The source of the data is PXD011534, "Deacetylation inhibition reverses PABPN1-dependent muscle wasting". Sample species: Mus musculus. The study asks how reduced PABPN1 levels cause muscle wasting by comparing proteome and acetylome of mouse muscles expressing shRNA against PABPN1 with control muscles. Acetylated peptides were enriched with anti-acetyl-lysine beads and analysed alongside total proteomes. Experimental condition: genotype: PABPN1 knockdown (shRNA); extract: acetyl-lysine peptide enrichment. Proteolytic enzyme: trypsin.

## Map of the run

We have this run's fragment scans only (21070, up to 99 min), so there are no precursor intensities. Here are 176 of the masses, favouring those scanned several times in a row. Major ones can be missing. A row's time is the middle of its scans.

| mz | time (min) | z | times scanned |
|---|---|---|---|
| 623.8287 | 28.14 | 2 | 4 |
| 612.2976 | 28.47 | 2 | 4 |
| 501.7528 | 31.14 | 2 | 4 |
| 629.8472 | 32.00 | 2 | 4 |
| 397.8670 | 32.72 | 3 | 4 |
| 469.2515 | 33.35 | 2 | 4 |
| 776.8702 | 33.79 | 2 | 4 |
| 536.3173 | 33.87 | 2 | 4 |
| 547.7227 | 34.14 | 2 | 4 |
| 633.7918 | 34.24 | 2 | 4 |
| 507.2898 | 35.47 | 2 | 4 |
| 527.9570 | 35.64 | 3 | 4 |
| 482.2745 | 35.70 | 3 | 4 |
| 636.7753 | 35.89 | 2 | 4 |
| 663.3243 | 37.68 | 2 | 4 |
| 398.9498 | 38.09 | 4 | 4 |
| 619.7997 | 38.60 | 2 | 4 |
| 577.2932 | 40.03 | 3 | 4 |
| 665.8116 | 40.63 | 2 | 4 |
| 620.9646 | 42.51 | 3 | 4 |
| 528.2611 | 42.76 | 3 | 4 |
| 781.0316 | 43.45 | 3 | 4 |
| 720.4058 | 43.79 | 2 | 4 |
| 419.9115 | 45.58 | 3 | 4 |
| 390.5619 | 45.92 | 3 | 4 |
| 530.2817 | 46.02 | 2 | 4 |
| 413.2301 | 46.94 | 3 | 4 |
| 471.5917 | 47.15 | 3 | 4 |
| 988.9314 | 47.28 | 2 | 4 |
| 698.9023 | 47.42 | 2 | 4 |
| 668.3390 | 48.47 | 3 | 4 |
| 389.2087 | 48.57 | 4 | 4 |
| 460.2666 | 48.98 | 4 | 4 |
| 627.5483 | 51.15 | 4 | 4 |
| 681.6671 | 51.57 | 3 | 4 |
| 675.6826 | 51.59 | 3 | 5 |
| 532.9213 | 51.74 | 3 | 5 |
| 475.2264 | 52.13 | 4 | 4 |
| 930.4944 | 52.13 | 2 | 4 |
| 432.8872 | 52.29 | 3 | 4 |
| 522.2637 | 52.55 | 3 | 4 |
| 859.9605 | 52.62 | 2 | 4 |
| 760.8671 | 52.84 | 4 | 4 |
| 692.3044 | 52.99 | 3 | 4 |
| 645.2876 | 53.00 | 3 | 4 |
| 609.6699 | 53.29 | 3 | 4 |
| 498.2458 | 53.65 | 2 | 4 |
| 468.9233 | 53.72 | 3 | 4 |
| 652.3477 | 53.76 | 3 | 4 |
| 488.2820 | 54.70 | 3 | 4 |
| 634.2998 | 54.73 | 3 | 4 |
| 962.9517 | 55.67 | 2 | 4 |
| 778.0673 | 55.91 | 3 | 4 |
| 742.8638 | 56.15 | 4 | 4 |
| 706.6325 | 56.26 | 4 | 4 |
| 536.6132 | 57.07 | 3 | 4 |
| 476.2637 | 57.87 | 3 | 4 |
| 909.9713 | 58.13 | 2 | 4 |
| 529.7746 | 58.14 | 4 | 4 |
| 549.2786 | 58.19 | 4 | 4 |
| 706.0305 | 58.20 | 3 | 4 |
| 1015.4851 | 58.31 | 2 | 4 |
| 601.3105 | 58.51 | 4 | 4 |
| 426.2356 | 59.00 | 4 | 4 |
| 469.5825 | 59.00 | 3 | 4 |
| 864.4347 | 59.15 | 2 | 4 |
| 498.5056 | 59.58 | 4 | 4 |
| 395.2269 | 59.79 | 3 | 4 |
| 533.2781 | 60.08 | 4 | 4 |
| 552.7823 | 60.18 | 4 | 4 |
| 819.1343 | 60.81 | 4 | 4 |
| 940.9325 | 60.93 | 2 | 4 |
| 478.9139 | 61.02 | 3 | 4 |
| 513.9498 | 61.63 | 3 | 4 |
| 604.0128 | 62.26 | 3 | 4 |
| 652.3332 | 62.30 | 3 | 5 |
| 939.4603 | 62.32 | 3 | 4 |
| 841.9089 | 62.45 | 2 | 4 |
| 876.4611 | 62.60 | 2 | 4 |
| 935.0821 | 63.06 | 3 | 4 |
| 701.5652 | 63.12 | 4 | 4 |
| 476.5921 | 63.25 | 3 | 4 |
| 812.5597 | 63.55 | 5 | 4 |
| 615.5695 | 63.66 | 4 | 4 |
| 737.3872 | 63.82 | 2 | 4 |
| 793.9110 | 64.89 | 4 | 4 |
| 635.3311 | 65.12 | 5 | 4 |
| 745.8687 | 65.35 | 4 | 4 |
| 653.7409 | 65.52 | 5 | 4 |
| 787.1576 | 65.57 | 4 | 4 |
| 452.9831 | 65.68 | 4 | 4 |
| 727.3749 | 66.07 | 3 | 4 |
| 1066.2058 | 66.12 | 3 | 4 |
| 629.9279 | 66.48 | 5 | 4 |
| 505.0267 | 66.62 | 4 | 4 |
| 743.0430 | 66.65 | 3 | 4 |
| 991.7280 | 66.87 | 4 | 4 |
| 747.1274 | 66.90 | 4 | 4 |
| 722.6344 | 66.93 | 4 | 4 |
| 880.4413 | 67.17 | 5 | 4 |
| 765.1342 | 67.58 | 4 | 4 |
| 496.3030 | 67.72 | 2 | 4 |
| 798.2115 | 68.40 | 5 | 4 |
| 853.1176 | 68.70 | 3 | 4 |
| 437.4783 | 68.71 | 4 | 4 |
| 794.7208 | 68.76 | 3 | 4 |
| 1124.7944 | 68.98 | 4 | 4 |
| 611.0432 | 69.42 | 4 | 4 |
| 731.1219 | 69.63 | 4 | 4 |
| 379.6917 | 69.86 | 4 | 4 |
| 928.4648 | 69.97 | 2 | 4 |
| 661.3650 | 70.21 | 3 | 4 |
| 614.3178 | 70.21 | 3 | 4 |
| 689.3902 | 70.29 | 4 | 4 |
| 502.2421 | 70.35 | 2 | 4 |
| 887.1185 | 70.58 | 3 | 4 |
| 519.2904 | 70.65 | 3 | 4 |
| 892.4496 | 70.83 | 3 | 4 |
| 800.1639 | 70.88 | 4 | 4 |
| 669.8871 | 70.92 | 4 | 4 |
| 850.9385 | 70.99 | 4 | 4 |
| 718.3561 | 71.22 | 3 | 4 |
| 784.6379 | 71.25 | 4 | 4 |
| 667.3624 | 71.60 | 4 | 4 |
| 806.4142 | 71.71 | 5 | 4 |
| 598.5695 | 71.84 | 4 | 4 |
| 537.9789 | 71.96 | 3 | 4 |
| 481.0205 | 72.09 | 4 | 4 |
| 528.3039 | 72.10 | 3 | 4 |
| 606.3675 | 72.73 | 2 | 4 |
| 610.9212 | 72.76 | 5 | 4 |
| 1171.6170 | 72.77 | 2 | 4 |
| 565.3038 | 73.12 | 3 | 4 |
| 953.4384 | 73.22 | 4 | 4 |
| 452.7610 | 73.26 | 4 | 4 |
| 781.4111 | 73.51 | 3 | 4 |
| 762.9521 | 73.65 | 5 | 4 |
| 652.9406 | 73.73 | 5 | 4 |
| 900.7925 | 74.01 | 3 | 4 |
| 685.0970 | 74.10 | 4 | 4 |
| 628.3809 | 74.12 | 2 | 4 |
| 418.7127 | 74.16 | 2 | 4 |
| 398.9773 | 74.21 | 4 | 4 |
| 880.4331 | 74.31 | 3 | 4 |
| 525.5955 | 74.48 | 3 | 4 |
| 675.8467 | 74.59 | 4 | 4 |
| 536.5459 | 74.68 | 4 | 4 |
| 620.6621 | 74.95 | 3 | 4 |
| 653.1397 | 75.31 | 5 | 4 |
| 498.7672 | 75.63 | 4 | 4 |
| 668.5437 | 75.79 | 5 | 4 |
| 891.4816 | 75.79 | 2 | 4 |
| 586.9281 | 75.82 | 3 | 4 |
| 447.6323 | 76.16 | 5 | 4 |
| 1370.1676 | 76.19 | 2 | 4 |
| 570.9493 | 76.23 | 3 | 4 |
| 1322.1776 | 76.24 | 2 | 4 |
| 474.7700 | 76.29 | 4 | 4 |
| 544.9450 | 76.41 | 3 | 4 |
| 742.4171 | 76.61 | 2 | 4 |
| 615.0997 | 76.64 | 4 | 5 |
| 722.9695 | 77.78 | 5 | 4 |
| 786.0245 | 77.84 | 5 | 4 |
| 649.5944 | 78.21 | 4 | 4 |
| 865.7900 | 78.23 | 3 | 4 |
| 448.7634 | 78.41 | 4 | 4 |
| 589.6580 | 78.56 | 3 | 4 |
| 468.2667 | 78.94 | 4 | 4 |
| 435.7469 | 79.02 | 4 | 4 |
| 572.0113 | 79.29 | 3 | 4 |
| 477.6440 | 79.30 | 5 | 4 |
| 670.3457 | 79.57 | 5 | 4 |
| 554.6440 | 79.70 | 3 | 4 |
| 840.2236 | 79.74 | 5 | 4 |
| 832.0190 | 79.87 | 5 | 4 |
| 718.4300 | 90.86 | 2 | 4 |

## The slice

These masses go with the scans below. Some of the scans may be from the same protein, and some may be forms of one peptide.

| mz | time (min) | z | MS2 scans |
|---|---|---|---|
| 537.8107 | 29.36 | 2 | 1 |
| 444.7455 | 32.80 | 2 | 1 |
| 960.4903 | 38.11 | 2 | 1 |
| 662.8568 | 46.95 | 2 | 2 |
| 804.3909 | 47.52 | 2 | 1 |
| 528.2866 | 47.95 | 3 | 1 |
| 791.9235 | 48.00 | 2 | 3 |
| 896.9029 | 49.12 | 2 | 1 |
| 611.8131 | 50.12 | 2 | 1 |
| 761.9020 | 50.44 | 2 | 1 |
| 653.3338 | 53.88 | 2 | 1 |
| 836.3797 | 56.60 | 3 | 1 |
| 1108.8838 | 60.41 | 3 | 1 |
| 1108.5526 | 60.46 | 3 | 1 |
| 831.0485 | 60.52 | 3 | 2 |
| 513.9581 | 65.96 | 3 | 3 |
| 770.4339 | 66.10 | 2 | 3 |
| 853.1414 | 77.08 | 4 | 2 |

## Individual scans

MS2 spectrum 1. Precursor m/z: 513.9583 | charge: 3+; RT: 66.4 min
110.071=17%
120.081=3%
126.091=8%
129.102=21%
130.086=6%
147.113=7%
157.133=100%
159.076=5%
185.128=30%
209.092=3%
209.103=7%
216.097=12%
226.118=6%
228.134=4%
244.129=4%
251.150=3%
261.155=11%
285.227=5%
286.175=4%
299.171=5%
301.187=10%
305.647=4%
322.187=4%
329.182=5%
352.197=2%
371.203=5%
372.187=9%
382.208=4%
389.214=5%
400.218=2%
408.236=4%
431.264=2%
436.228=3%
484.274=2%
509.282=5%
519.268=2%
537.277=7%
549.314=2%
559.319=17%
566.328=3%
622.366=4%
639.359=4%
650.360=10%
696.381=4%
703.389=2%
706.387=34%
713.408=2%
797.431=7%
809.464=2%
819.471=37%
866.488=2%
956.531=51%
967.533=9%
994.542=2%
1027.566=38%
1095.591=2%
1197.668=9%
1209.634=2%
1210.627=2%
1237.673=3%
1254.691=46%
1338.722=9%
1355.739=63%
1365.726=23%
Interpreted peaks: y1 +K (147.113) | y2 +N (261.155) | y3 +Q (389.214) | y4 +K[+42.0106] (559.319) | y5 +F (706.387) | y6 +L (819.471) | y7 +H (956.531) | y8 +A (1027.566) | y10 +GI (1197.668) | y11 +G (1254.691) | y12 +T (1355.739) | b2 +AL (185.128) | b3 +T (286.175) | b5 +GG (400.218) | y1-H2O (129.102) | y1-NH3 (130.086) | y2-NH3 (244.129) | y3-H2O (371.203) | y3-NH3 (372.187) | y11-NH3 (1237.673) | y12-NH3 (1338.722) | b5-H2O (382.208) | b7-H2O (566.328) | b8-H2O (703.389) | b8-H2O 2+ (352.197) | a2 (157.133) | internal TG (159.076) | internal AH (209.103) | internal TGG (216.097) | internal GGI (228.134) | internal HL (251.150) | internal K[+42.0106]Q (299.171) | internal IAH (322.187) | internal LTGG (329.182) | internal LFK[+42.0106] (431.264) | imm(H) (110.071) | imm(F) (120.081) | imm(K(ac)-NH3) (126.091)
Candidate peptides:
1) ALTGGIAHLFK[+42.0106]QNK: 0.99
From: Dihydrolipoyl dehydrogenase, mitochondrial (Dld, O08749)

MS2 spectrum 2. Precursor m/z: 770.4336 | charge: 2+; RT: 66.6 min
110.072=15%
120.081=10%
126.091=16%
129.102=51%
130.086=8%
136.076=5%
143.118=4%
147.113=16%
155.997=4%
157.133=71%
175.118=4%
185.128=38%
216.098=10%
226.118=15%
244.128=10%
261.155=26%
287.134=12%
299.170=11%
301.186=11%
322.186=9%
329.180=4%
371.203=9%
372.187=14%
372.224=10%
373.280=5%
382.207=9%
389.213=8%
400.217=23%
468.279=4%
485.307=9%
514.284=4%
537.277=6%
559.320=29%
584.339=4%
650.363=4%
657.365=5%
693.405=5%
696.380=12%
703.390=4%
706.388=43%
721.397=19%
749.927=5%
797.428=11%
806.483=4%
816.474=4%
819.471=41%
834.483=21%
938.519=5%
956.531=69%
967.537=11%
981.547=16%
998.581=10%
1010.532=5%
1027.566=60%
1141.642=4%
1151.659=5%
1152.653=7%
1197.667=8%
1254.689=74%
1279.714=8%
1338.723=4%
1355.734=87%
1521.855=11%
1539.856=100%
The same neutral mass as scan 1, at another charge and at about the same time. The peaks in common include that scan's y4, y5, y6, y7, y8, y10, y11 and y12.
Interpreted peaks: y1 +K (147.113) | y2 +N (261.155) | y3 +Q (389.213) | y4 +K[+42.0106] (559.320) | y5 +F (706.388) | y6 +L (819.471) | y7 +H (956.531) | y8 +A (1027.566) | y8 2+ (514.284) | y10 +GI (1197.667) | y11 +G (1254.689) | y12 +T (1355.734) | b2 +AL (185.128) | b5 +TGG (400.217) | b7 +IA (584.339) | b8 +H (721.397) | b9 +L (834.483) | b10 +F (981.547) | b11 +K[+42.0106] (1151.659) | b12 +Q (1279.714) | y1-H2O (129.102) | y1-NH3 (130.086) | y2-NH3 (244.128) | y3-H2O (371.203) | y3-NH3 (372.187) | y8-NH3 (1010.532) | y12-NH3 (1338.723) | b5-H2O (382.207) | b8-H2O (703.390) | b9-H2O (816.474) | a2 (157.133) | a5 (372.224) | a8 (693.405) | a9 (806.483) | precursor (1539.856) | internal TGG (216.098) | internal K[+42.0106]Q (299.170) | internal IAH (322.186) | internal LTGG (329.180) | imm(H) (110.072) | imm(F) (120.081) | imm(K(ac)-NH3) (126.091) | imm(K(ac)) (143.118) | b11 M+1 (1152.653)
Candidate peptides:
1) ALTGGIAHLFK[+42.0106]QNK: 0.99
From: Dihydrolipoyl dehydrogenase, mitochondrial (Dld, O08749)

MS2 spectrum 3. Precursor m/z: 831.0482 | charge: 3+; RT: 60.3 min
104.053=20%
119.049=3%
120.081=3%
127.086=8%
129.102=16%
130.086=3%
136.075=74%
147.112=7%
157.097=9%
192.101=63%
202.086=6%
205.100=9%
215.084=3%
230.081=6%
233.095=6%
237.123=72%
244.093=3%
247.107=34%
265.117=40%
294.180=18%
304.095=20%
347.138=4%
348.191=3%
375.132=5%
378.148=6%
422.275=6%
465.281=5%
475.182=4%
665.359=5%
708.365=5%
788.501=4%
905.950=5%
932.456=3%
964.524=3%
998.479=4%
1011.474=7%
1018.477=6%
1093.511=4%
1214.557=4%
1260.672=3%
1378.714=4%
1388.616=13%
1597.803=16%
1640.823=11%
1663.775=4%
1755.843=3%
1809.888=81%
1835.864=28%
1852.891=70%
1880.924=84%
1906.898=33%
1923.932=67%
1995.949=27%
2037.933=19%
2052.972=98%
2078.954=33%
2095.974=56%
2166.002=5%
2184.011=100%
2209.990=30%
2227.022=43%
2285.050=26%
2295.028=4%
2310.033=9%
Interpreted peaks: -
Candidate peptides: unassigned

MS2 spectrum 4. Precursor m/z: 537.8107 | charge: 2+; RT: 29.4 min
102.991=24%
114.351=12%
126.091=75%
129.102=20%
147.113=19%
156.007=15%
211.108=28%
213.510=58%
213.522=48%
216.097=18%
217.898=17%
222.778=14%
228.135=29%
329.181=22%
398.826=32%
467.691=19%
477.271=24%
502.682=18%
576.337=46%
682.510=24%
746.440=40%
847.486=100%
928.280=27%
Interpreted peaks: y1 +K (147.113) | y5 (477.271) | y6 +V (576.337) | y7 +K[+42.0106] (746.440) | y8 +T (847.486) | b2 +LN (228.135) | b3 +T (329.181) | y1-H2O (129.102) | b2-NH3 (211.108) | internal NT (216.097) | imm(K(ac)-NH3) (126.091)
Candidate peptides:
1) LNTK[+42.0106]VTGATK: 0.99
From: Dihydrolipoyl dehydrogenase, mitochondrial (Dld, O08749)

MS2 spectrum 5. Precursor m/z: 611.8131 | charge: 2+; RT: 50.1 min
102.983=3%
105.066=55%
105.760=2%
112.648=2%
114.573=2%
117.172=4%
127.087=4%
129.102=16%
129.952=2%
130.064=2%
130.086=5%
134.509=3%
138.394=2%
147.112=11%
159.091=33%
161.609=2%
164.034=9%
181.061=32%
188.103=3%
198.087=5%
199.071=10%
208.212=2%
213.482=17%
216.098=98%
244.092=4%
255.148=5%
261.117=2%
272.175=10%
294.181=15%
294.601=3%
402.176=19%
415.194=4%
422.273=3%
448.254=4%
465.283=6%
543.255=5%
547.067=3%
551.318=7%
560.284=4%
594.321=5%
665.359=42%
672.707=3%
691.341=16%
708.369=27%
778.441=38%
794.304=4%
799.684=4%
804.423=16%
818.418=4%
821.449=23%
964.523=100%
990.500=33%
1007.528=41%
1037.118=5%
Interpreted peaks: y1 +K (147.112) | y2 +F (294.181) | y3 +K[+43.0058] (465.283) | y4 +E (594.321) | y5 +N (708.369) | y6 +L (821.449) | y7 +W (1007.528) | b2 +SQ (216.098) | b3 +W (402.176) | y1-H2O (129.102) | y1-NH3 (130.086) | y3-NH3 (448.254) | y5-NH3 (691.341) | y6-NH3 (804.423) | y7-NH3 (990.500) | b2-H2O (198.087) | b2-NH3 (199.071) | a2 (188.103) | internal NE (244.092) | internal NEK[+43.0058] (415.194) | internal WLNE (543.255) | imm(W) (159.091)
Candidate peptides:
1) SQWLNEK[+43.0058]FK: 0.90
From: Glutathione S-transferase Mu 1 (Gstm1, P10649) (or a close relative)

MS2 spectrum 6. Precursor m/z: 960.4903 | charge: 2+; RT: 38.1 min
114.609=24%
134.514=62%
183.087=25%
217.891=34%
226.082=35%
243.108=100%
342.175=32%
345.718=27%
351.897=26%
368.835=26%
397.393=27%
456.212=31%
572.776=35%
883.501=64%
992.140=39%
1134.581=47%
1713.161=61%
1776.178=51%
Interpreted peaks: y11 (1134.581) | b2 +NQ (243.108) | b3 +V (342.175) | b2-NH3 (226.082)
Candidate peptides:
1) NQVTATK[+42.0106]ADGSTQVIDTK as its M+1 isotope: 0.45
2) NQVTATKADGSTQVIDTK[+42.0106] as its M+1 isotope: 0.15
From: Dihydrolipoyl dehydrogenase, mitochondrial (Dld, O08749), if the peptide is right

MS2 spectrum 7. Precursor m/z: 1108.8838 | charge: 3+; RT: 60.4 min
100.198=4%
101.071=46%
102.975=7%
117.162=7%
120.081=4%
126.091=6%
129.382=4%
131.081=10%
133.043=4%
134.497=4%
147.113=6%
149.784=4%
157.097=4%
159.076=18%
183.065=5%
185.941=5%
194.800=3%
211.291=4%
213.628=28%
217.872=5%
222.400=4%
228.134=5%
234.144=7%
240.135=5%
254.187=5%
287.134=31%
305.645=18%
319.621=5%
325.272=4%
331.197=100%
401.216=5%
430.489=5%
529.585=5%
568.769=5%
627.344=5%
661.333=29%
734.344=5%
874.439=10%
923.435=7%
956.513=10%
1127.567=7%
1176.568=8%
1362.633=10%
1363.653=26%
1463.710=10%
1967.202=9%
Interpreted peaks: y1 +K (147.113) | y2 +S (234.144) | y3 +P (331.197) | y6 +GC[+57.0215]I (661.333) | y8 +NV (874.439) | b2 +SA (159.076) | b3 +Q (287.134) | y3-H2O 2+ (157.097) | b9-H2O (956.513) | a2 (131.081) | internal LN (228.134) | imm(Q) (101.071) | imm(F) (120.081) | imm(K(ac)-NH3) (126.091) | imm(C(cam)) (133.043)
Candidate peptides:
1) SAQLGFK[+42.0106]TVC[+57.0215]IEKNETLGGTC[+57.0215]LNVGC[+57.0215]IPSK as its M+1 isotope: 0.80
From: Dihydrolipoyl dehydrogenase, mitochondrial (Dld, O08749), if the peptide is right

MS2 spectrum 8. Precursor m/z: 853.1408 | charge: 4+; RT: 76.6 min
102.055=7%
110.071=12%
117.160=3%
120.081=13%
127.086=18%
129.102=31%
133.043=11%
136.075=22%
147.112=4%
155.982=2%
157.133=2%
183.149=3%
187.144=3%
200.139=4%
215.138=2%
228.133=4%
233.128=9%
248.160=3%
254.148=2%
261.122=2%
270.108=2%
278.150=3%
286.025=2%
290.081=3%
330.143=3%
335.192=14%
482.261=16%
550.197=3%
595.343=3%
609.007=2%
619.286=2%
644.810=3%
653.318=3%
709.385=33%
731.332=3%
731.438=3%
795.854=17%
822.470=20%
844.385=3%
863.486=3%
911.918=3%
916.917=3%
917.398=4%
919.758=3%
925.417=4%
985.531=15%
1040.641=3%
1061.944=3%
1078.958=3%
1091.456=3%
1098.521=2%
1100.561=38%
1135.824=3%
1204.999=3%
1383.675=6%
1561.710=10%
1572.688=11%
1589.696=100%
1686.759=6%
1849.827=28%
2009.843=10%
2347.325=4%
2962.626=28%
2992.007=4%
Interpreted peaks: y1 +K (147.112) | y2 +T (248.160) | y3 +S (335.192) | y4 +F (482.261) | y5 +L (595.343) | y6 +N (709.385) | y7 +I (822.470) | y8 +Y (985.531) | y9 +D (1100.561) | b11 2+ (644.810) | b14 +DGE (1589.696) | b15 +P (1686.759) | b16 +Y (1849.827) | b16 2+ (925.417) | b17 +C[+57.0215] (2009.843) | y1-H2O (129.102) | b14-NH3 (1572.688) | a14 (1561.710) | internal IN-CO (200.139) | internal IN (228.133) | internal PY-CO (233.128) | internal PY (261.122) | internal C[+57.0215]E (290.081) | internal EPYC[+57.0215] (550.197) | imm(E) (102.055) | imm(H) (110.071) | imm(F) (120.081) | imm(C(cam)) (133.043) | imm(Y) (136.075)
Candidate peptides:
1) KPFGNSLFHMEDGEPYC[+57.0215]EK[+42.0106]DYINLFSTK as its M+1 isotope: 0.99
From: LIM domain-binding protein 3 (Ldb3, Q9JKS4)

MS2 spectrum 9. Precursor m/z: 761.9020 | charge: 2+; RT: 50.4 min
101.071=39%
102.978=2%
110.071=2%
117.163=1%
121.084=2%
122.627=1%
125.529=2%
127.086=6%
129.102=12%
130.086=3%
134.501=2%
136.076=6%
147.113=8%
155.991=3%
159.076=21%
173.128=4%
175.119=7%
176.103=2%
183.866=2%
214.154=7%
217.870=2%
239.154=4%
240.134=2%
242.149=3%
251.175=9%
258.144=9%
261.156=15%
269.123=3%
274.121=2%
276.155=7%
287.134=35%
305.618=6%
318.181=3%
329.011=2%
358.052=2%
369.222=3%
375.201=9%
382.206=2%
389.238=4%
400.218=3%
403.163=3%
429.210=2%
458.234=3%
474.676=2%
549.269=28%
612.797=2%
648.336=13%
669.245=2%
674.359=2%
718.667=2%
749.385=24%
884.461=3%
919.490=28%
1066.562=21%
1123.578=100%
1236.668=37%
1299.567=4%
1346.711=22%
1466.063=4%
Interpreted peaks: y1 +K (147.113) | y2 +E (276.155) | y3 +I (389.238) | y4 +C[+57.0215] (549.269) | y5 +V (648.336) | y6 +T (749.385) | y7 +K[+42.0106] (919.490) | y8 +F (1066.562) | y9 +G (1123.578) | y10 +L (1236.668) | b2 +SA (159.076) | b3 +Q (287.134) | b4 +L (400.218) | y1-H2O (129.102) | y1-NH3 (130.086) | y2-H2O (258.144) | y11-H2O (1346.711) | b3-H2O (269.123) | b4-H2O (382.206) | internal QL-CO (214.154) | internal QL (242.149) | internal C[+57.0215]I (274.121) | internal FK[+42.0106] (318.181) | internal GFK[+42.0106] (375.201) | internal C[+57.0215]IE (403.163) | imm(Q) (101.071)
Candidate peptides:
1) SAQLGFK[+42.0106]TVC[+57.0215]IEK: 0.99
From: Dihydrolipoyl dehydrogenase, mitochondrial (Dld, O08749)

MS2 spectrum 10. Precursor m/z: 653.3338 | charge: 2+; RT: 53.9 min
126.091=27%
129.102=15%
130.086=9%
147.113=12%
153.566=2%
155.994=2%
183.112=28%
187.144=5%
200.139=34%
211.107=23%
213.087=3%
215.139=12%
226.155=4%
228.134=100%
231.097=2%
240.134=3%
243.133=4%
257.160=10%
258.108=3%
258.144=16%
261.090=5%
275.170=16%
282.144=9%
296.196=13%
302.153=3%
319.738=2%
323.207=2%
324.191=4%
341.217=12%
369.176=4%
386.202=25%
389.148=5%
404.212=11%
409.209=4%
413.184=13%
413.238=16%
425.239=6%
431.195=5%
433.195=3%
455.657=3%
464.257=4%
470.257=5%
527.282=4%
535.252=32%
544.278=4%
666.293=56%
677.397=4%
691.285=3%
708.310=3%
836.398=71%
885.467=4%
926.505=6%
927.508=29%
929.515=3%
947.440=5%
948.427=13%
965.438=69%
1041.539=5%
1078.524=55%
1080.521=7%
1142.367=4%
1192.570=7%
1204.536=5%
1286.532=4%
Interpreted peaks: y1 +K (147.113) | y2 +Q (275.170) | y3 +E (404.212) | y4 +M (535.252) | y5 +M (666.293) | y6 +K[+42.0106] (836.398) | y7 +E (965.438) | y8 +L (1078.524) | y9 +N (1192.570) | b2 +LN (228.134) | b3 +L (341.217) | b4 +E (470.257) | b6 2+ +K[+42.0106]M (386.202) | y1-H2O (129.102) | y1-NH3 (130.086) | y2-H2O (257.160) | y2-NH3 (258.144) | b2-NH3 (211.107) | b3-H2O (323.207) | b3-NH3 (324.191) | a2 (200.139) | internal LE-CO (215.139) | internal LE (243.133) | internal EQ (258.108) | internal ME (261.090) | internal K[+42.0106]M (302.153) | internal MEQ (389.148) | internal EK[+42.0106]M-H2O (413.184) | internal LEK[+42.0106] (413.238) | internal EK[+42.0106]M (431.195) | internal K[+42.0106]MM (433.195) | internal NLEK[+42.0106] (527.282) | internal LEK[+42.0106]M (544.278) | imm(K(ac)-NH3) (126.091)
Candidate peptides:
1) LNLEK[+42.0106]MMEQK: 0.90
From: Dihydrolipoyl dehydrogenase, mitochondrial (Dld, O08749)

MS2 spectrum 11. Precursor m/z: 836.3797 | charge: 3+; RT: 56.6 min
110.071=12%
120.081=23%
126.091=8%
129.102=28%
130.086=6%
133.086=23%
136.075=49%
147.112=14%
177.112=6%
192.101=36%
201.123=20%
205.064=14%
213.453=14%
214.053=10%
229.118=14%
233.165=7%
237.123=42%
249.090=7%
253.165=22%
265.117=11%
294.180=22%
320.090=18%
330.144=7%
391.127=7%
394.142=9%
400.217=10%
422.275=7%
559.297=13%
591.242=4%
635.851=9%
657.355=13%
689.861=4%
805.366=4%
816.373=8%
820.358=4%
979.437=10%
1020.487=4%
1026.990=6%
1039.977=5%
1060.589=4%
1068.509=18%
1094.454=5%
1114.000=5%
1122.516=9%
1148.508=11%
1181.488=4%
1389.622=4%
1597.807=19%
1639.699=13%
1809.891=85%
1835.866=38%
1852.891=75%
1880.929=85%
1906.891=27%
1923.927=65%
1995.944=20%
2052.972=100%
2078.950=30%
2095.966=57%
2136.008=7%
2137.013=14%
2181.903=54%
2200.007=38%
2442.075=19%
Interpreted peaks: -
Candidate peptides: no peptide assigned

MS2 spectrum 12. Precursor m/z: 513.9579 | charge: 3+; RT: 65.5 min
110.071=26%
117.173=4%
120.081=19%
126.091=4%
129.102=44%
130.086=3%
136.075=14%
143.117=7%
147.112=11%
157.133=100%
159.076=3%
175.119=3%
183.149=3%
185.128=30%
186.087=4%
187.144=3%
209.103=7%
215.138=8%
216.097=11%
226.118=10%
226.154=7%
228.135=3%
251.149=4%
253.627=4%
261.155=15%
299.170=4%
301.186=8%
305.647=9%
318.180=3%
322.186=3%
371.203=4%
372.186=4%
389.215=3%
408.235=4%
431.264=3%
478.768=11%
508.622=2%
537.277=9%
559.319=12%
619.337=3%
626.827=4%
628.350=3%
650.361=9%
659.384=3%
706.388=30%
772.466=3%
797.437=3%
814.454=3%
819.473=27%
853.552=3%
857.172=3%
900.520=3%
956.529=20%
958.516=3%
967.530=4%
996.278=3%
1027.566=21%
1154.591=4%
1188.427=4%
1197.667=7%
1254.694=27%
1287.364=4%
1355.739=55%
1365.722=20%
The same neutral mass as scan 2, at another charge. The peaks in common include that scan's y4, y5, y6, y7, y8, y10, y11 and y12.
Interpreted peaks: y1 +K (147.112) | y2 +N (261.155) | y3 +Q (389.215) | y4 +K[+42.0106] (559.319) | y5 +F (706.388) | y6 +L (819.473) | y7 +H (956.529) | y7 2+ (478.768) | y8 +A (1027.566) | y10 +GI (1197.667) | y11 +G (1254.694) | y12 +T (1355.739) | b2 +AL (185.128) | y1-H2O (129.102) | y1-NH3 (130.086) | y3-H2O (371.203) | y3-NH3 (372.186) | y11-NH3 2+ (619.337) | a2 (157.133) | internal TG (159.076) | internal LT-CO (187.144) | internal AH (209.103) | internal LT (215.138) | internal TGG (216.097) | internal GGI (228.135) | internal HL (251.149) | internal K[+42.0106]Q (299.170) | internal FK[+42.0106] (318.180) | internal IAH (322.186) | internal LFK[+42.0106] (431.264) | imm(H) (110.071) | imm(F) (120.081) | imm(K(ac)-NH3) (126.091) | imm(K(ac)) (143.117)
Candidate peptides:
1) ALTGGIAHLFK[+42.0106]QNK: 0.99
From: Dihydrolipoyl dehydrogenase, mitochondrial (Dld, O08749)

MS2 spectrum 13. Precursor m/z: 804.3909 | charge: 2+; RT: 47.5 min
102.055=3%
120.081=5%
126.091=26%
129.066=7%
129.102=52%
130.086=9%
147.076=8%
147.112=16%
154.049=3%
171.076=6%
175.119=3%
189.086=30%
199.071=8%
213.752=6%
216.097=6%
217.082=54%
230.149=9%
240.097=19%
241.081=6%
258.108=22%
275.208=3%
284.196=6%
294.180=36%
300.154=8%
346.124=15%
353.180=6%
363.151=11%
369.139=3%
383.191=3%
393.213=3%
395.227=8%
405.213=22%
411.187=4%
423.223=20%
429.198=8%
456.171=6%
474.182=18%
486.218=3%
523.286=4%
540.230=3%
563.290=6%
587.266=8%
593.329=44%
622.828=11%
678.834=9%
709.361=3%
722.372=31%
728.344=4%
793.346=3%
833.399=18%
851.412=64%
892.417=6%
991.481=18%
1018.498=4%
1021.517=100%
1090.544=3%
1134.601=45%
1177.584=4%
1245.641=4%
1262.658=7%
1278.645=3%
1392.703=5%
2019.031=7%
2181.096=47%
Interpreted peaks: y1 +K (147.112) | y2 +F (294.180) | y3 +E (423.223) | y5 +GI (593.329) | y6 +E (722.372) | y7 +E (851.412) | y8 +K[+42.0106] (1021.517) | y9 +L (1134.601) | y10 +Q (1262.658) | b2 +SE (217.082) | b3 +E (346.124) | b4 +Q (474.182) | b5 +L (587.266) | y1-H2O (129.102) | y1-NH3 (130.086) | y3-H2O (405.213) | y7-H2O (833.399) | y10-NH3 (1245.641) | y10-H2O 2+ (622.828) | b2-H2O (199.071) | b4-H2O (456.171) | a2 (189.086) | internal EQ-H2O (240.097) | internal EQ (258.108) | internal LK[+42.0106] (284.196) | internal K[+42.0106]E (300.154) | internal K[+42.0106]EE-H2O (411.187) | internal K[+42.0106]EE (429.198) | internal K[+42.0106]EEG (486.218) | imm(E) (102.055) | imm(F) (120.081) | imm(K(ac)-NH3) (126.091)
Candidate peptides:
1) SEEQLK[+42.0106]EEGIEFK: 0.99
From: Dihydrolipoyl dehydrogenase, mitochondrial (Dld, O08749)

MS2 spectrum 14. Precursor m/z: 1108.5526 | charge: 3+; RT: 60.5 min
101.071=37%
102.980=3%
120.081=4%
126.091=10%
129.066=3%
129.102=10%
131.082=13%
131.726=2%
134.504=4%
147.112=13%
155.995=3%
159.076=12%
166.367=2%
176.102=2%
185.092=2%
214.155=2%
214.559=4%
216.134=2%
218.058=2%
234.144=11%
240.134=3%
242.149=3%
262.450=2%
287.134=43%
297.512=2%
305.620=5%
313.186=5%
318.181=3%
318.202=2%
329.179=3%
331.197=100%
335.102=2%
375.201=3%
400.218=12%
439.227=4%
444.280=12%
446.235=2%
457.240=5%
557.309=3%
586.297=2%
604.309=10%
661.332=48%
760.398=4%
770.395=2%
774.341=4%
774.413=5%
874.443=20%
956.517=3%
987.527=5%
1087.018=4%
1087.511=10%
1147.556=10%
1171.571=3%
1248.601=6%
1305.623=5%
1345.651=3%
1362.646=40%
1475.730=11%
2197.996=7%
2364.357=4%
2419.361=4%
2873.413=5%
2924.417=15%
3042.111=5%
Compared with scan 9, this peptide measures about 1800.85 Da heavier. The peaks in common include scan 9's b2, b3, b4 and y1. Moved by the same mass: scan 9's y9 to 2924.417 (y26 here).
Interpreted peaks: y1 +K (147.112) | y2 +S (234.144) | y3 +P (331.197) | y4 +I (444.280) | y6 +GC[+57.0215] (661.332) | y7 +V (760.398) | y8 +N (874.443) | y9 +L (987.527) | y10 +C[+57.0215] (1147.556) | y11 +T (1248.601) | y12 +G (1305.623) | y13 +G (1362.646) | y14 +L (1475.730) | y26 (2924.417) | b2 +SA (159.076) | b3 +Q (287.134) | b4 +L (400.218) | b5 +G (457.240) | b6 +F (604.309) | b7 +K[+42.0106] (774.413) | y1-H2O (129.102) | y2-H2O (216.134) | y3-H2O (313.186) | b5-H2O (439.227) | b6-H2O (586.297) | b9-H2O (956.517) | a2 (131.082) | internal PS (185.092) | internal QL-CO (214.155) | internal GC[+57.0215] (218.058) | internal QL (242.149) | internal FK[+42.0106] (318.181) | internal TLGG (329.179) | internal GFK[+42.0106] (375.201) | imm(Q) (101.071) | imm(F) (120.081) | imm(K(ac)-NH3) (126.091)
Candidate peptides:
1) SAQLGFK[+42.0106]TVC[+57.0215]IEKNETLGGTC[+57.0215]LNVGC[+57.0215]IPSK: 0.99
From: Dihydrolipoyl dehydrogenase, mitochondrial (Dld, O08749)

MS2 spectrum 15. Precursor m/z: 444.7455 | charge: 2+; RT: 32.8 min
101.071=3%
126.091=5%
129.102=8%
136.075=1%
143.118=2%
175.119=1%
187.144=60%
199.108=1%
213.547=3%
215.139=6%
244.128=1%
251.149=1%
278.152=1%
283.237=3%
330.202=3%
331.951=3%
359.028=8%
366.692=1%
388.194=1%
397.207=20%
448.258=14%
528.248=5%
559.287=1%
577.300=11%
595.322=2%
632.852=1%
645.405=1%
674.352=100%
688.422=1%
Interpreted peaks: y2 +MK (278.152) | y3 +K[+42.0106] (448.258) | y4 +E (577.300) | y5 +P (674.352) | b2 +TI (215.139) | y1-H2O (129.102) | y4-H2O (559.287) | a2 (187.144) | internal PEK[+42.0106] (397.207) | internal PEK[+42.0106]M (528.248) | imm(K(ac)-NH3) (126.091) | imm(K(ac)) (143.118)
Candidate peptides:
1) TIPEK[+42.0106]MK: 0.95
From: Glutathione S-transferase Mu 1 (Gstm1, P10649)

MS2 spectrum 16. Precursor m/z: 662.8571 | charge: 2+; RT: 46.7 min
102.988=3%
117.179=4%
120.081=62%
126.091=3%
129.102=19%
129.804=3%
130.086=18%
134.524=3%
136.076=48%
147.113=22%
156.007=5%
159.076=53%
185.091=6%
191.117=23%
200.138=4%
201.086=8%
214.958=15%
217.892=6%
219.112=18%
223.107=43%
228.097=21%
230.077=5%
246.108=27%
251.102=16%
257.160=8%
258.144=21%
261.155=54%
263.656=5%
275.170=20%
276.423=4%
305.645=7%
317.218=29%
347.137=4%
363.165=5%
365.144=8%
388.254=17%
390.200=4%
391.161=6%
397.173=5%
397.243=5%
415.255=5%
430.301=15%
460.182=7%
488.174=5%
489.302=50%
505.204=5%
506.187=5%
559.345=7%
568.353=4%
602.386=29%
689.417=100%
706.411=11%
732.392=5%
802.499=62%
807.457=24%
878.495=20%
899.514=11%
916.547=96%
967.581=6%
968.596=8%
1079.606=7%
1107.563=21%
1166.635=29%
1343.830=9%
Interpreted peaks: y1 +K (147.113) | y2 +Q (275.170) | y3 +L (388.254) | y4 +T (489.302) | y5 +L (602.386) | y6 +S (689.417) | y7 +L (802.499) | y8 +N (916.547) | y9 +Y (1079.606) | y10 +S (1166.635) | b2 +SA (159.076) | b3 +S (246.108) | y1-H2O (129.102) | y1-NH3 (130.086) | y2-H2O (257.160) | y2-NH3 (258.144) | y8-NH3 (899.514) | b3-H2O (228.097) | b4-H2O (391.161) | b5-H2O (505.204) | b5-NH3 (506.187) | internal SY-CO (223.107) | internal SY (251.102) | internal SYN-H2O (347.137) | internal SYN (365.144) | internal LSLT (415.255) | imm(Y) (136.076)
Candidate peptides:
1) SASYNLSLTLQK: 0.99
From: LIM domain-binding protein 3 (Ldb3, Q9JKS4)

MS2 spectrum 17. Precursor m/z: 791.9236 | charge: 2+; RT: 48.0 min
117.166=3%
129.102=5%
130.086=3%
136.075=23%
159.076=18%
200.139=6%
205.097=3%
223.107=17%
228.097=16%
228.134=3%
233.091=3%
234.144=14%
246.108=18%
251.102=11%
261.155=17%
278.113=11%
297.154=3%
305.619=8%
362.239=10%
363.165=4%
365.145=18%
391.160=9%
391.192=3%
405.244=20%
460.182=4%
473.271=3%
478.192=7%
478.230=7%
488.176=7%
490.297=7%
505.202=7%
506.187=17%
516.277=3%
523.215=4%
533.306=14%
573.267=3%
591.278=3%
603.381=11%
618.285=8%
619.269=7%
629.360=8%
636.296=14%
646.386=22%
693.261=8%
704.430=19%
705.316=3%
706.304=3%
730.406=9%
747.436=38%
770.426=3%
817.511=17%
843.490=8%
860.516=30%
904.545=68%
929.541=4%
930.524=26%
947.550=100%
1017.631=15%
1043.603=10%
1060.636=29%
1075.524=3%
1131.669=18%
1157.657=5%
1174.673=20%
Against scan 16, this peptide measures about 258.13 Da heavier. Shared peaks include that scan's b2 and b3. Shifted by that mass: that scan's y1 to 405.244 (y3 here), y2 to 533.306 (y4 here), y3 to 646.386 (y5 here), y4 to 747.436 (y6 here), y5 to 860.516 (y7 here).
Interpreted peaks: y2 +SK (234.144) | y3 +K[+43.0058] (405.244) | y4 +Q (533.306) | y5 +L (646.386) | y6 +T (747.436) | y7 +L (860.516) | y8 +S (947.550) | y9 +L (1060.636) | y10 +N (1174.673) | b2 +SA (159.076) | b3 +S (246.108) | b5 +YN (523.215) | b6 +L (636.296) | y1-H2O (129.102) | y1-NH3 (130.086) | y4-NH3 (516.277) | y5-NH3 (629.360) | y6-NH3 (730.406) | y7-NH3 (843.490) | y8-H2O (929.541) | y8-NH3 (930.524) | y9-NH3 (1043.603) | y10-NH3 (1157.657) | b3-H2O (228.097) | b4-H2O (391.160) | b5-H2O (505.202) | b5-NH3 (506.187) | b6-H2O (618.285) | b6-NH3 (619.269) | b7-H2O (705.316) | b7-NH3 (706.304) | internal NL-CO (200.139) | internal SY-CO (223.107) | internal NL (228.134) | internal SY-H2O (233.091) | internal SY (251.102) | internal YN (278.113) | internal SYN (365.145) | internal SYNL (478.230) | imm(Y) (136.075)
Candidate peptides:
1) SASYNLSLTLQK[+43.0058]SK: 0.85
From: LIM domain-binding protein 3 (Ldb3, Q9JKS4)

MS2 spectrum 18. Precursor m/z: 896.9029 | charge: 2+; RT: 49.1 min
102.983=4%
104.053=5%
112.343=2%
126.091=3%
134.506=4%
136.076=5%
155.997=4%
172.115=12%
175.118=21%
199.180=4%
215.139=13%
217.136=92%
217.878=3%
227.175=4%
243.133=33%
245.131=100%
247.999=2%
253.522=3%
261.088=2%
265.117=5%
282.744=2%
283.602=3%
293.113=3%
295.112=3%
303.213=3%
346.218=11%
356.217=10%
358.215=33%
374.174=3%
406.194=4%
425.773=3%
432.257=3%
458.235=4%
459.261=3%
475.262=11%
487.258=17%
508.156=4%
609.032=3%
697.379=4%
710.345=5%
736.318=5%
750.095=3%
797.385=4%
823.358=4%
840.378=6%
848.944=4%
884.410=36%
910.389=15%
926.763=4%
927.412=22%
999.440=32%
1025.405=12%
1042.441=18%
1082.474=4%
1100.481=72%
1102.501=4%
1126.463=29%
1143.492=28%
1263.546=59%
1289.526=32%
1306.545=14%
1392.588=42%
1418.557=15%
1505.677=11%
Interpreted peaks: y1 +R (175.118) | y2 +K[+43.0058] (346.218) | y3 +E (475.262) | y6 +SYD (840.378) | y7 +S (927.412) | y8 +D (1042.441) | y9 +T (1143.492) | y10 +Y (1306.545) | b2 +ML (245.131) | b3 +L (358.215) | b4 +E (487.258) | y3-NH3 (458.235) | y5-NH3 (736.318) | y6-NH3 (823.358) | y7-NH3 (910.389) | y8-NH3 (1025.405) | y9-NH3 (1126.463) | y10-NH3 (1289.526) | y11-NH3 (1418.557) | a2 (217.136) | a4 (459.261) | internal LL-CO (199.180) | internal LE-CO (215.139) | internal LL (227.175) | internal LE (243.133) | internal YT (265.117) | internal EY (293.113) | internal LLE (356.217) | internal LEY (406.194) | imm(M) (104.053) | imm(Y) (136.076)
Candidate peptides:
1) MLLEYTDSSYDEK[+43.0058]R: 0.85
From: Glutathione S-transferase Mu 1 (Gstm1, P10649)

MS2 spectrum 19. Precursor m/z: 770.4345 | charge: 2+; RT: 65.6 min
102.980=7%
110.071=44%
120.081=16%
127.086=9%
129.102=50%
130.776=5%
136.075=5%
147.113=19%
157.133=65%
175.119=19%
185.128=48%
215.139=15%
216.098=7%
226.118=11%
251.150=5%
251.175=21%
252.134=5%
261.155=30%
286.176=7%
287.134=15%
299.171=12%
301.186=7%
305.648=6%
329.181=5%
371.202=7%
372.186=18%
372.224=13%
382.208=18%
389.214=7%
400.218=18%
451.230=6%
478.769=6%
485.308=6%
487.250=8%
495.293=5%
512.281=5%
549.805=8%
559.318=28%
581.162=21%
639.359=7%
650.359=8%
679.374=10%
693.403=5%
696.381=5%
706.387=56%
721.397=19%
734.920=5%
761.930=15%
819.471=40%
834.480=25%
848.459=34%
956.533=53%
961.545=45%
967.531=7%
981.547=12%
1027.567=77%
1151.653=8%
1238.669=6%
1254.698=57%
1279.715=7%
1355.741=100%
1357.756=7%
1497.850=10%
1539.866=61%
Same neutral mass as scan 1, in a different charge state. The peaks in common include scan 1's y3, y4, y5, y6, y7, y8, y11 and y12.
Interpreted peaks: y1 +K (147.113) | y2 +N (261.155) | y3 +Q (389.214) | y4 +K[+42.0106] (559.318) | y5 +F (706.387) | y6 +L (819.471) | y7 +H (956.533) | y7 2+ (478.769) | y8 +A (1027.567) | y11 +GGI (1254.698) | y12 +T (1355.741) | y13 2+ +L (734.920) | b2 +AL (185.128) | b3 +T (286.176) | b5 +GG (400.218) | b8 +IAH (721.397) | b9 +L (834.480) | b10 +F (981.547) | b11 +K[+42.0106] (1151.653) | b12 +Q (1279.715) | y1-H2O (129.102) | y3-H2O (371.202) | y3-NH3 (372.186) | b5-H2O (382.208) | b6-H2O (495.293) | a2 (157.133) | a5 (372.224) | a8 (693.403) | precursor (1539.866) | internal LT (215.139) | internal TGG (216.098) | internal HL (251.150) | internal K[+42.0106]Q (299.171) | internal LTGG (329.181) | imm(H) (110.071) | imm(F) (120.081)
Candidate peptides:
1) ALTGGIAHLFK[+42.0106]QNK: 0.99
From: Dihydrolipoyl dehydrogenase, mitochondrial (Dld, O08749)

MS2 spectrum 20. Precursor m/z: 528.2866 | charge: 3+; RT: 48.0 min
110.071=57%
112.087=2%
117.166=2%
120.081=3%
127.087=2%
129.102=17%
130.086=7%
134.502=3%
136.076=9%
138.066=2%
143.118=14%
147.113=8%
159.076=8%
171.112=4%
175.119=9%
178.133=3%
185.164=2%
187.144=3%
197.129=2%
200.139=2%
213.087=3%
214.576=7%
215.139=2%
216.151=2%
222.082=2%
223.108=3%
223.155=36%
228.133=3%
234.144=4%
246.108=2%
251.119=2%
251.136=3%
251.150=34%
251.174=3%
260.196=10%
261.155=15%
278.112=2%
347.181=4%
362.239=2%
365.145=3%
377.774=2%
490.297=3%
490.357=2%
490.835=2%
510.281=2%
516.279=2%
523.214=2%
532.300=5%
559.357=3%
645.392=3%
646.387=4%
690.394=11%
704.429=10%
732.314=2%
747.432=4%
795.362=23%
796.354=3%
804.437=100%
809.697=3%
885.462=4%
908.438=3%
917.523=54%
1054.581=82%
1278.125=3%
Interpreted peaks: y1 +K (147.113) | y2 +S (234.144) | y5 +LQK[+42.0106] (645.392) | b2 +SA (159.076) | b3 +S (246.108) | b5 +YN (523.214) | y1-H2O (129.102) | y1-NH3 (130.086) | imm(Y) (136.076) | imm(K(ac)) (143.118)
Candidate peptides:
1) SASYNLSLTLQK[+42.0106]SK as its M+1 isotope: 0.85
From: LIM domain-binding protein 3 (Ldb3, Q9JKS4)

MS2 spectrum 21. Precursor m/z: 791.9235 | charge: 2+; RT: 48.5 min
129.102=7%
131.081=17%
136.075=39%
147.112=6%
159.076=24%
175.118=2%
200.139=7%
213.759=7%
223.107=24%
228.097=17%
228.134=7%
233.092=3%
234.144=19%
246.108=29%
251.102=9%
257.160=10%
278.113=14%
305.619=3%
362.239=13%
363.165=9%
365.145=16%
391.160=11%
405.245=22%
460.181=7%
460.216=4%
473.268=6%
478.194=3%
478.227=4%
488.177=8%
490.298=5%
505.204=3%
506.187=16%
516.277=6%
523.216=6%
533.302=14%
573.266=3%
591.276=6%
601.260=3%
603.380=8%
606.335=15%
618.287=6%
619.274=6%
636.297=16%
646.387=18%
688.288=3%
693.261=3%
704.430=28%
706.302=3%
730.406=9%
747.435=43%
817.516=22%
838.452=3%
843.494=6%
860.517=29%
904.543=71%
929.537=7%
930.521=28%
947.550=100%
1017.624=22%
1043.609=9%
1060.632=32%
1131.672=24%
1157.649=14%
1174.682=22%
Same precursor as scan 17 and at about the same time. Shared peaks include that scan's y3, y4, y5, y6, y7, y8, y9 and y10.
Interpreted peaks: y1 +K (147.112) | y2 +S (234.144) | y3 +K[+43.0058] (405.245) | y4 +Q (533.302) | y5 +L (646.387) | y6 +T (747.435) | y7 +L (860.517) | y8 +S (947.550) | y9 +L (1060.632) | y10 +N (1174.682) | b2 +SA (159.076) | b3 +S (246.108) | b5 +YN (523.216) | b6 +L (636.297) | y1-H2O (129.102) | y4-NH3 (516.277) | y6-NH3 (730.406) | y7-NH3 (843.494) | y8-H2O (929.537) | y8-NH3 (930.521) | y9-NH3 (1043.609) | y10-NH3 (1157.649) | b3-H2O (228.097) | b4-H2O (391.160) | b5-H2O (505.204) | b5-NH3 (506.187) | b6-H2O (618.287) | b6-NH3 (619.274) | b7-NH3 (706.302) | a2 (131.081) | internal NL-CO (200.139) | internal SY-CO (223.107) | internal NL (228.134) | internal SY-H2O (233.092) | internal SY (251.102) | internal YN (278.113) | internal SYN (365.145) | internal SYNL (478.227) | imm(Y) (136.075)
Candidate peptides:
1) SASYNLSLTLQK[+43.0058]SK: 0.90
From: LIM domain-binding protein 3 (Ldb3, Q9JKS4)

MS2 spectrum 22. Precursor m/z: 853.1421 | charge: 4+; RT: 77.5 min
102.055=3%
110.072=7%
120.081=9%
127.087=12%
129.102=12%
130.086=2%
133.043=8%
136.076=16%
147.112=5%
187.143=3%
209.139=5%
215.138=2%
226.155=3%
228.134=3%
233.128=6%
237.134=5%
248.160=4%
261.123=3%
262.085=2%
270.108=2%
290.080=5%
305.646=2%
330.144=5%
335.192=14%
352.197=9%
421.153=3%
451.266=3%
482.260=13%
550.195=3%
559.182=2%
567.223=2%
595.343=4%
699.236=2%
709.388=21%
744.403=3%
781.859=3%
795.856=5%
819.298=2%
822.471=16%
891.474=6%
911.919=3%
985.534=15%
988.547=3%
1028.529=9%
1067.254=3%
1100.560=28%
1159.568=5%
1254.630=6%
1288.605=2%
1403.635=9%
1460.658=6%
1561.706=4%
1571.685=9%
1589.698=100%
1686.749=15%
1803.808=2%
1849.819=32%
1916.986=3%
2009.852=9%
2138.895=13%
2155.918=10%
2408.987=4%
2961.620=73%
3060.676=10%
Interpreted peaks: y1 +K (147.112) | y2 +T (248.160) | y3 +S (335.192) | y4 +F (482.260) | y5 +L (595.343) | y6 +N (709.388) | y7 +I (822.471) | y8 +Y (985.534) | y9 +D (1100.560) | b2 +KP (226.155) | b7 (744.403) | b8 +F (891.474) | b9 +H (1028.529) | b10 +M (1159.568) | b11 +E (1288.605) | b12 +D (1403.635) | b13 +G (1460.658) | b14 +E (1589.698) | b15 +P (1686.749) | b16 +Y (1849.819) | b17 +C[+57.0215] (2009.852) | b18 +E (2138.895) | y1-H2O (129.102) | y1-NH3 (130.086) | b14-H2O (1571.685) | a14 (1561.706) | internal IN (228.134) | internal PY-CO (233.128) | internal PY (261.123) | internal C[+57.0215]E-CO (262.085) | internal C[+57.0215]E (290.080) | internal PYC[+57.0215] (421.153) | internal EPYC[+57.0215] (550.195) | imm(E) (102.055) | imm(H) (110.072) | imm(F) (120.081) | imm(C(cam)) (133.043) | imm(Y) (136.076)
Candidate peptides:
1) KPFGNSLFHMEDGEPYC[+57.0215]EK[+42.0106]DYINLFSTK as its M+1 isotope: 0.99
From: LIM domain-binding protein 3 (Ldb3, Q9JKS4)

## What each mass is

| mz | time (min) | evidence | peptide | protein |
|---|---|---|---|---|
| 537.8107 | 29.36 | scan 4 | LNTK[+42.0106]VTGATK | Dld |
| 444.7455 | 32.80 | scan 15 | TIPEK[+42.0106]MK | Gstm1 |
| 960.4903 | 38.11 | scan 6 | NQVTATK[+42.0106]ADGSTQVIDTK as its M+1 isotope (only a guess) | Dld, if the peptide is right |
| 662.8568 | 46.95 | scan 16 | SASYNLSLTLQK | Ldb3 |
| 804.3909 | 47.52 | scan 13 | SEEQLK[+42.0106]EEGIEFK | Dld |
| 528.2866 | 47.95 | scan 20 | SASYNLSLTLQK[+42.0106]SK as its M+1 isotope | Ldb3 |
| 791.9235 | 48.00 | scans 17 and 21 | SASYNLSLTLQK[+43.0058]SK | Ldb3 |
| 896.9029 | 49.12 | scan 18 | MLLEYTDSSYDEK[+43.0058]R | Gstm1 |
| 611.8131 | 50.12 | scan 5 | SQWLNEK[+43.0058]FK | Gstm1 (or a close relative) |
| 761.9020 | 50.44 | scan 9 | SAQLGFK[+42.0106]TVC[+57.0215]IEK | Dld |
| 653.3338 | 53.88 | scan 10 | LNLEK[+42.0106]MMEQK | Dld |
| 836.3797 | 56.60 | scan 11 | unknown | - |
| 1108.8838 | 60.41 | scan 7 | SAQLGFK[+42.0106]TVC[+57.0215]IEKNETLGGTC[+57.0215]LNVGC[+57.0215]IPSK as its M+1 isotope (uncertain) | Dld, if the peptide is right |
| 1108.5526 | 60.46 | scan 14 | SAQLGFK[+42.0106]TVC[+57.0215]IEKNETLGGTC[+57.0215]LNVGC[+57.0215]IPSK | Dld |
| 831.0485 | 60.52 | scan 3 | unknown | - |
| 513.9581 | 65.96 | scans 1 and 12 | ALTGGIAHLFK[+42.0106]QNK | Dld |
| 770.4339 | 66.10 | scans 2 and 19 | ALTGGIAHLFK[+42.0106]QNK | Dld |
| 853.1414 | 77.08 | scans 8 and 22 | KPFGNSLFHMEDGEPYC[+57.0215]EK[+42.0106]DYINLFSTK as its M+1 isotope | Ldb3 |

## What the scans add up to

- Scans 1, 2, 4, 9, 10, 12, 13, 14 and 19: 6 peptides of Dihydrolipoyl dehydrogenase, mitochondrial (Dld, O08749). These scans cover residues 60-89, 118-127, 133-146, 274-283 and 405-417 of its 509 residues. Scans 6 and 7 may belong here too.
- Scans 5, 15 and 18: 3 peptides of Glutathione S-transferase Mu 1 (Gstm1, P10649). These scans cover residues 19-32, 44-52 and 130-136 of its 218 residues. 1 of the peptides could also come from a close relative.
- Scans 8, 16, 17, 20, 21 and 22: 3 peptides of LIM domain-binding protein 3 (Ldb3, Q9JKS4). These scans cover residues 71-84 and 637-664 of its 723 residues.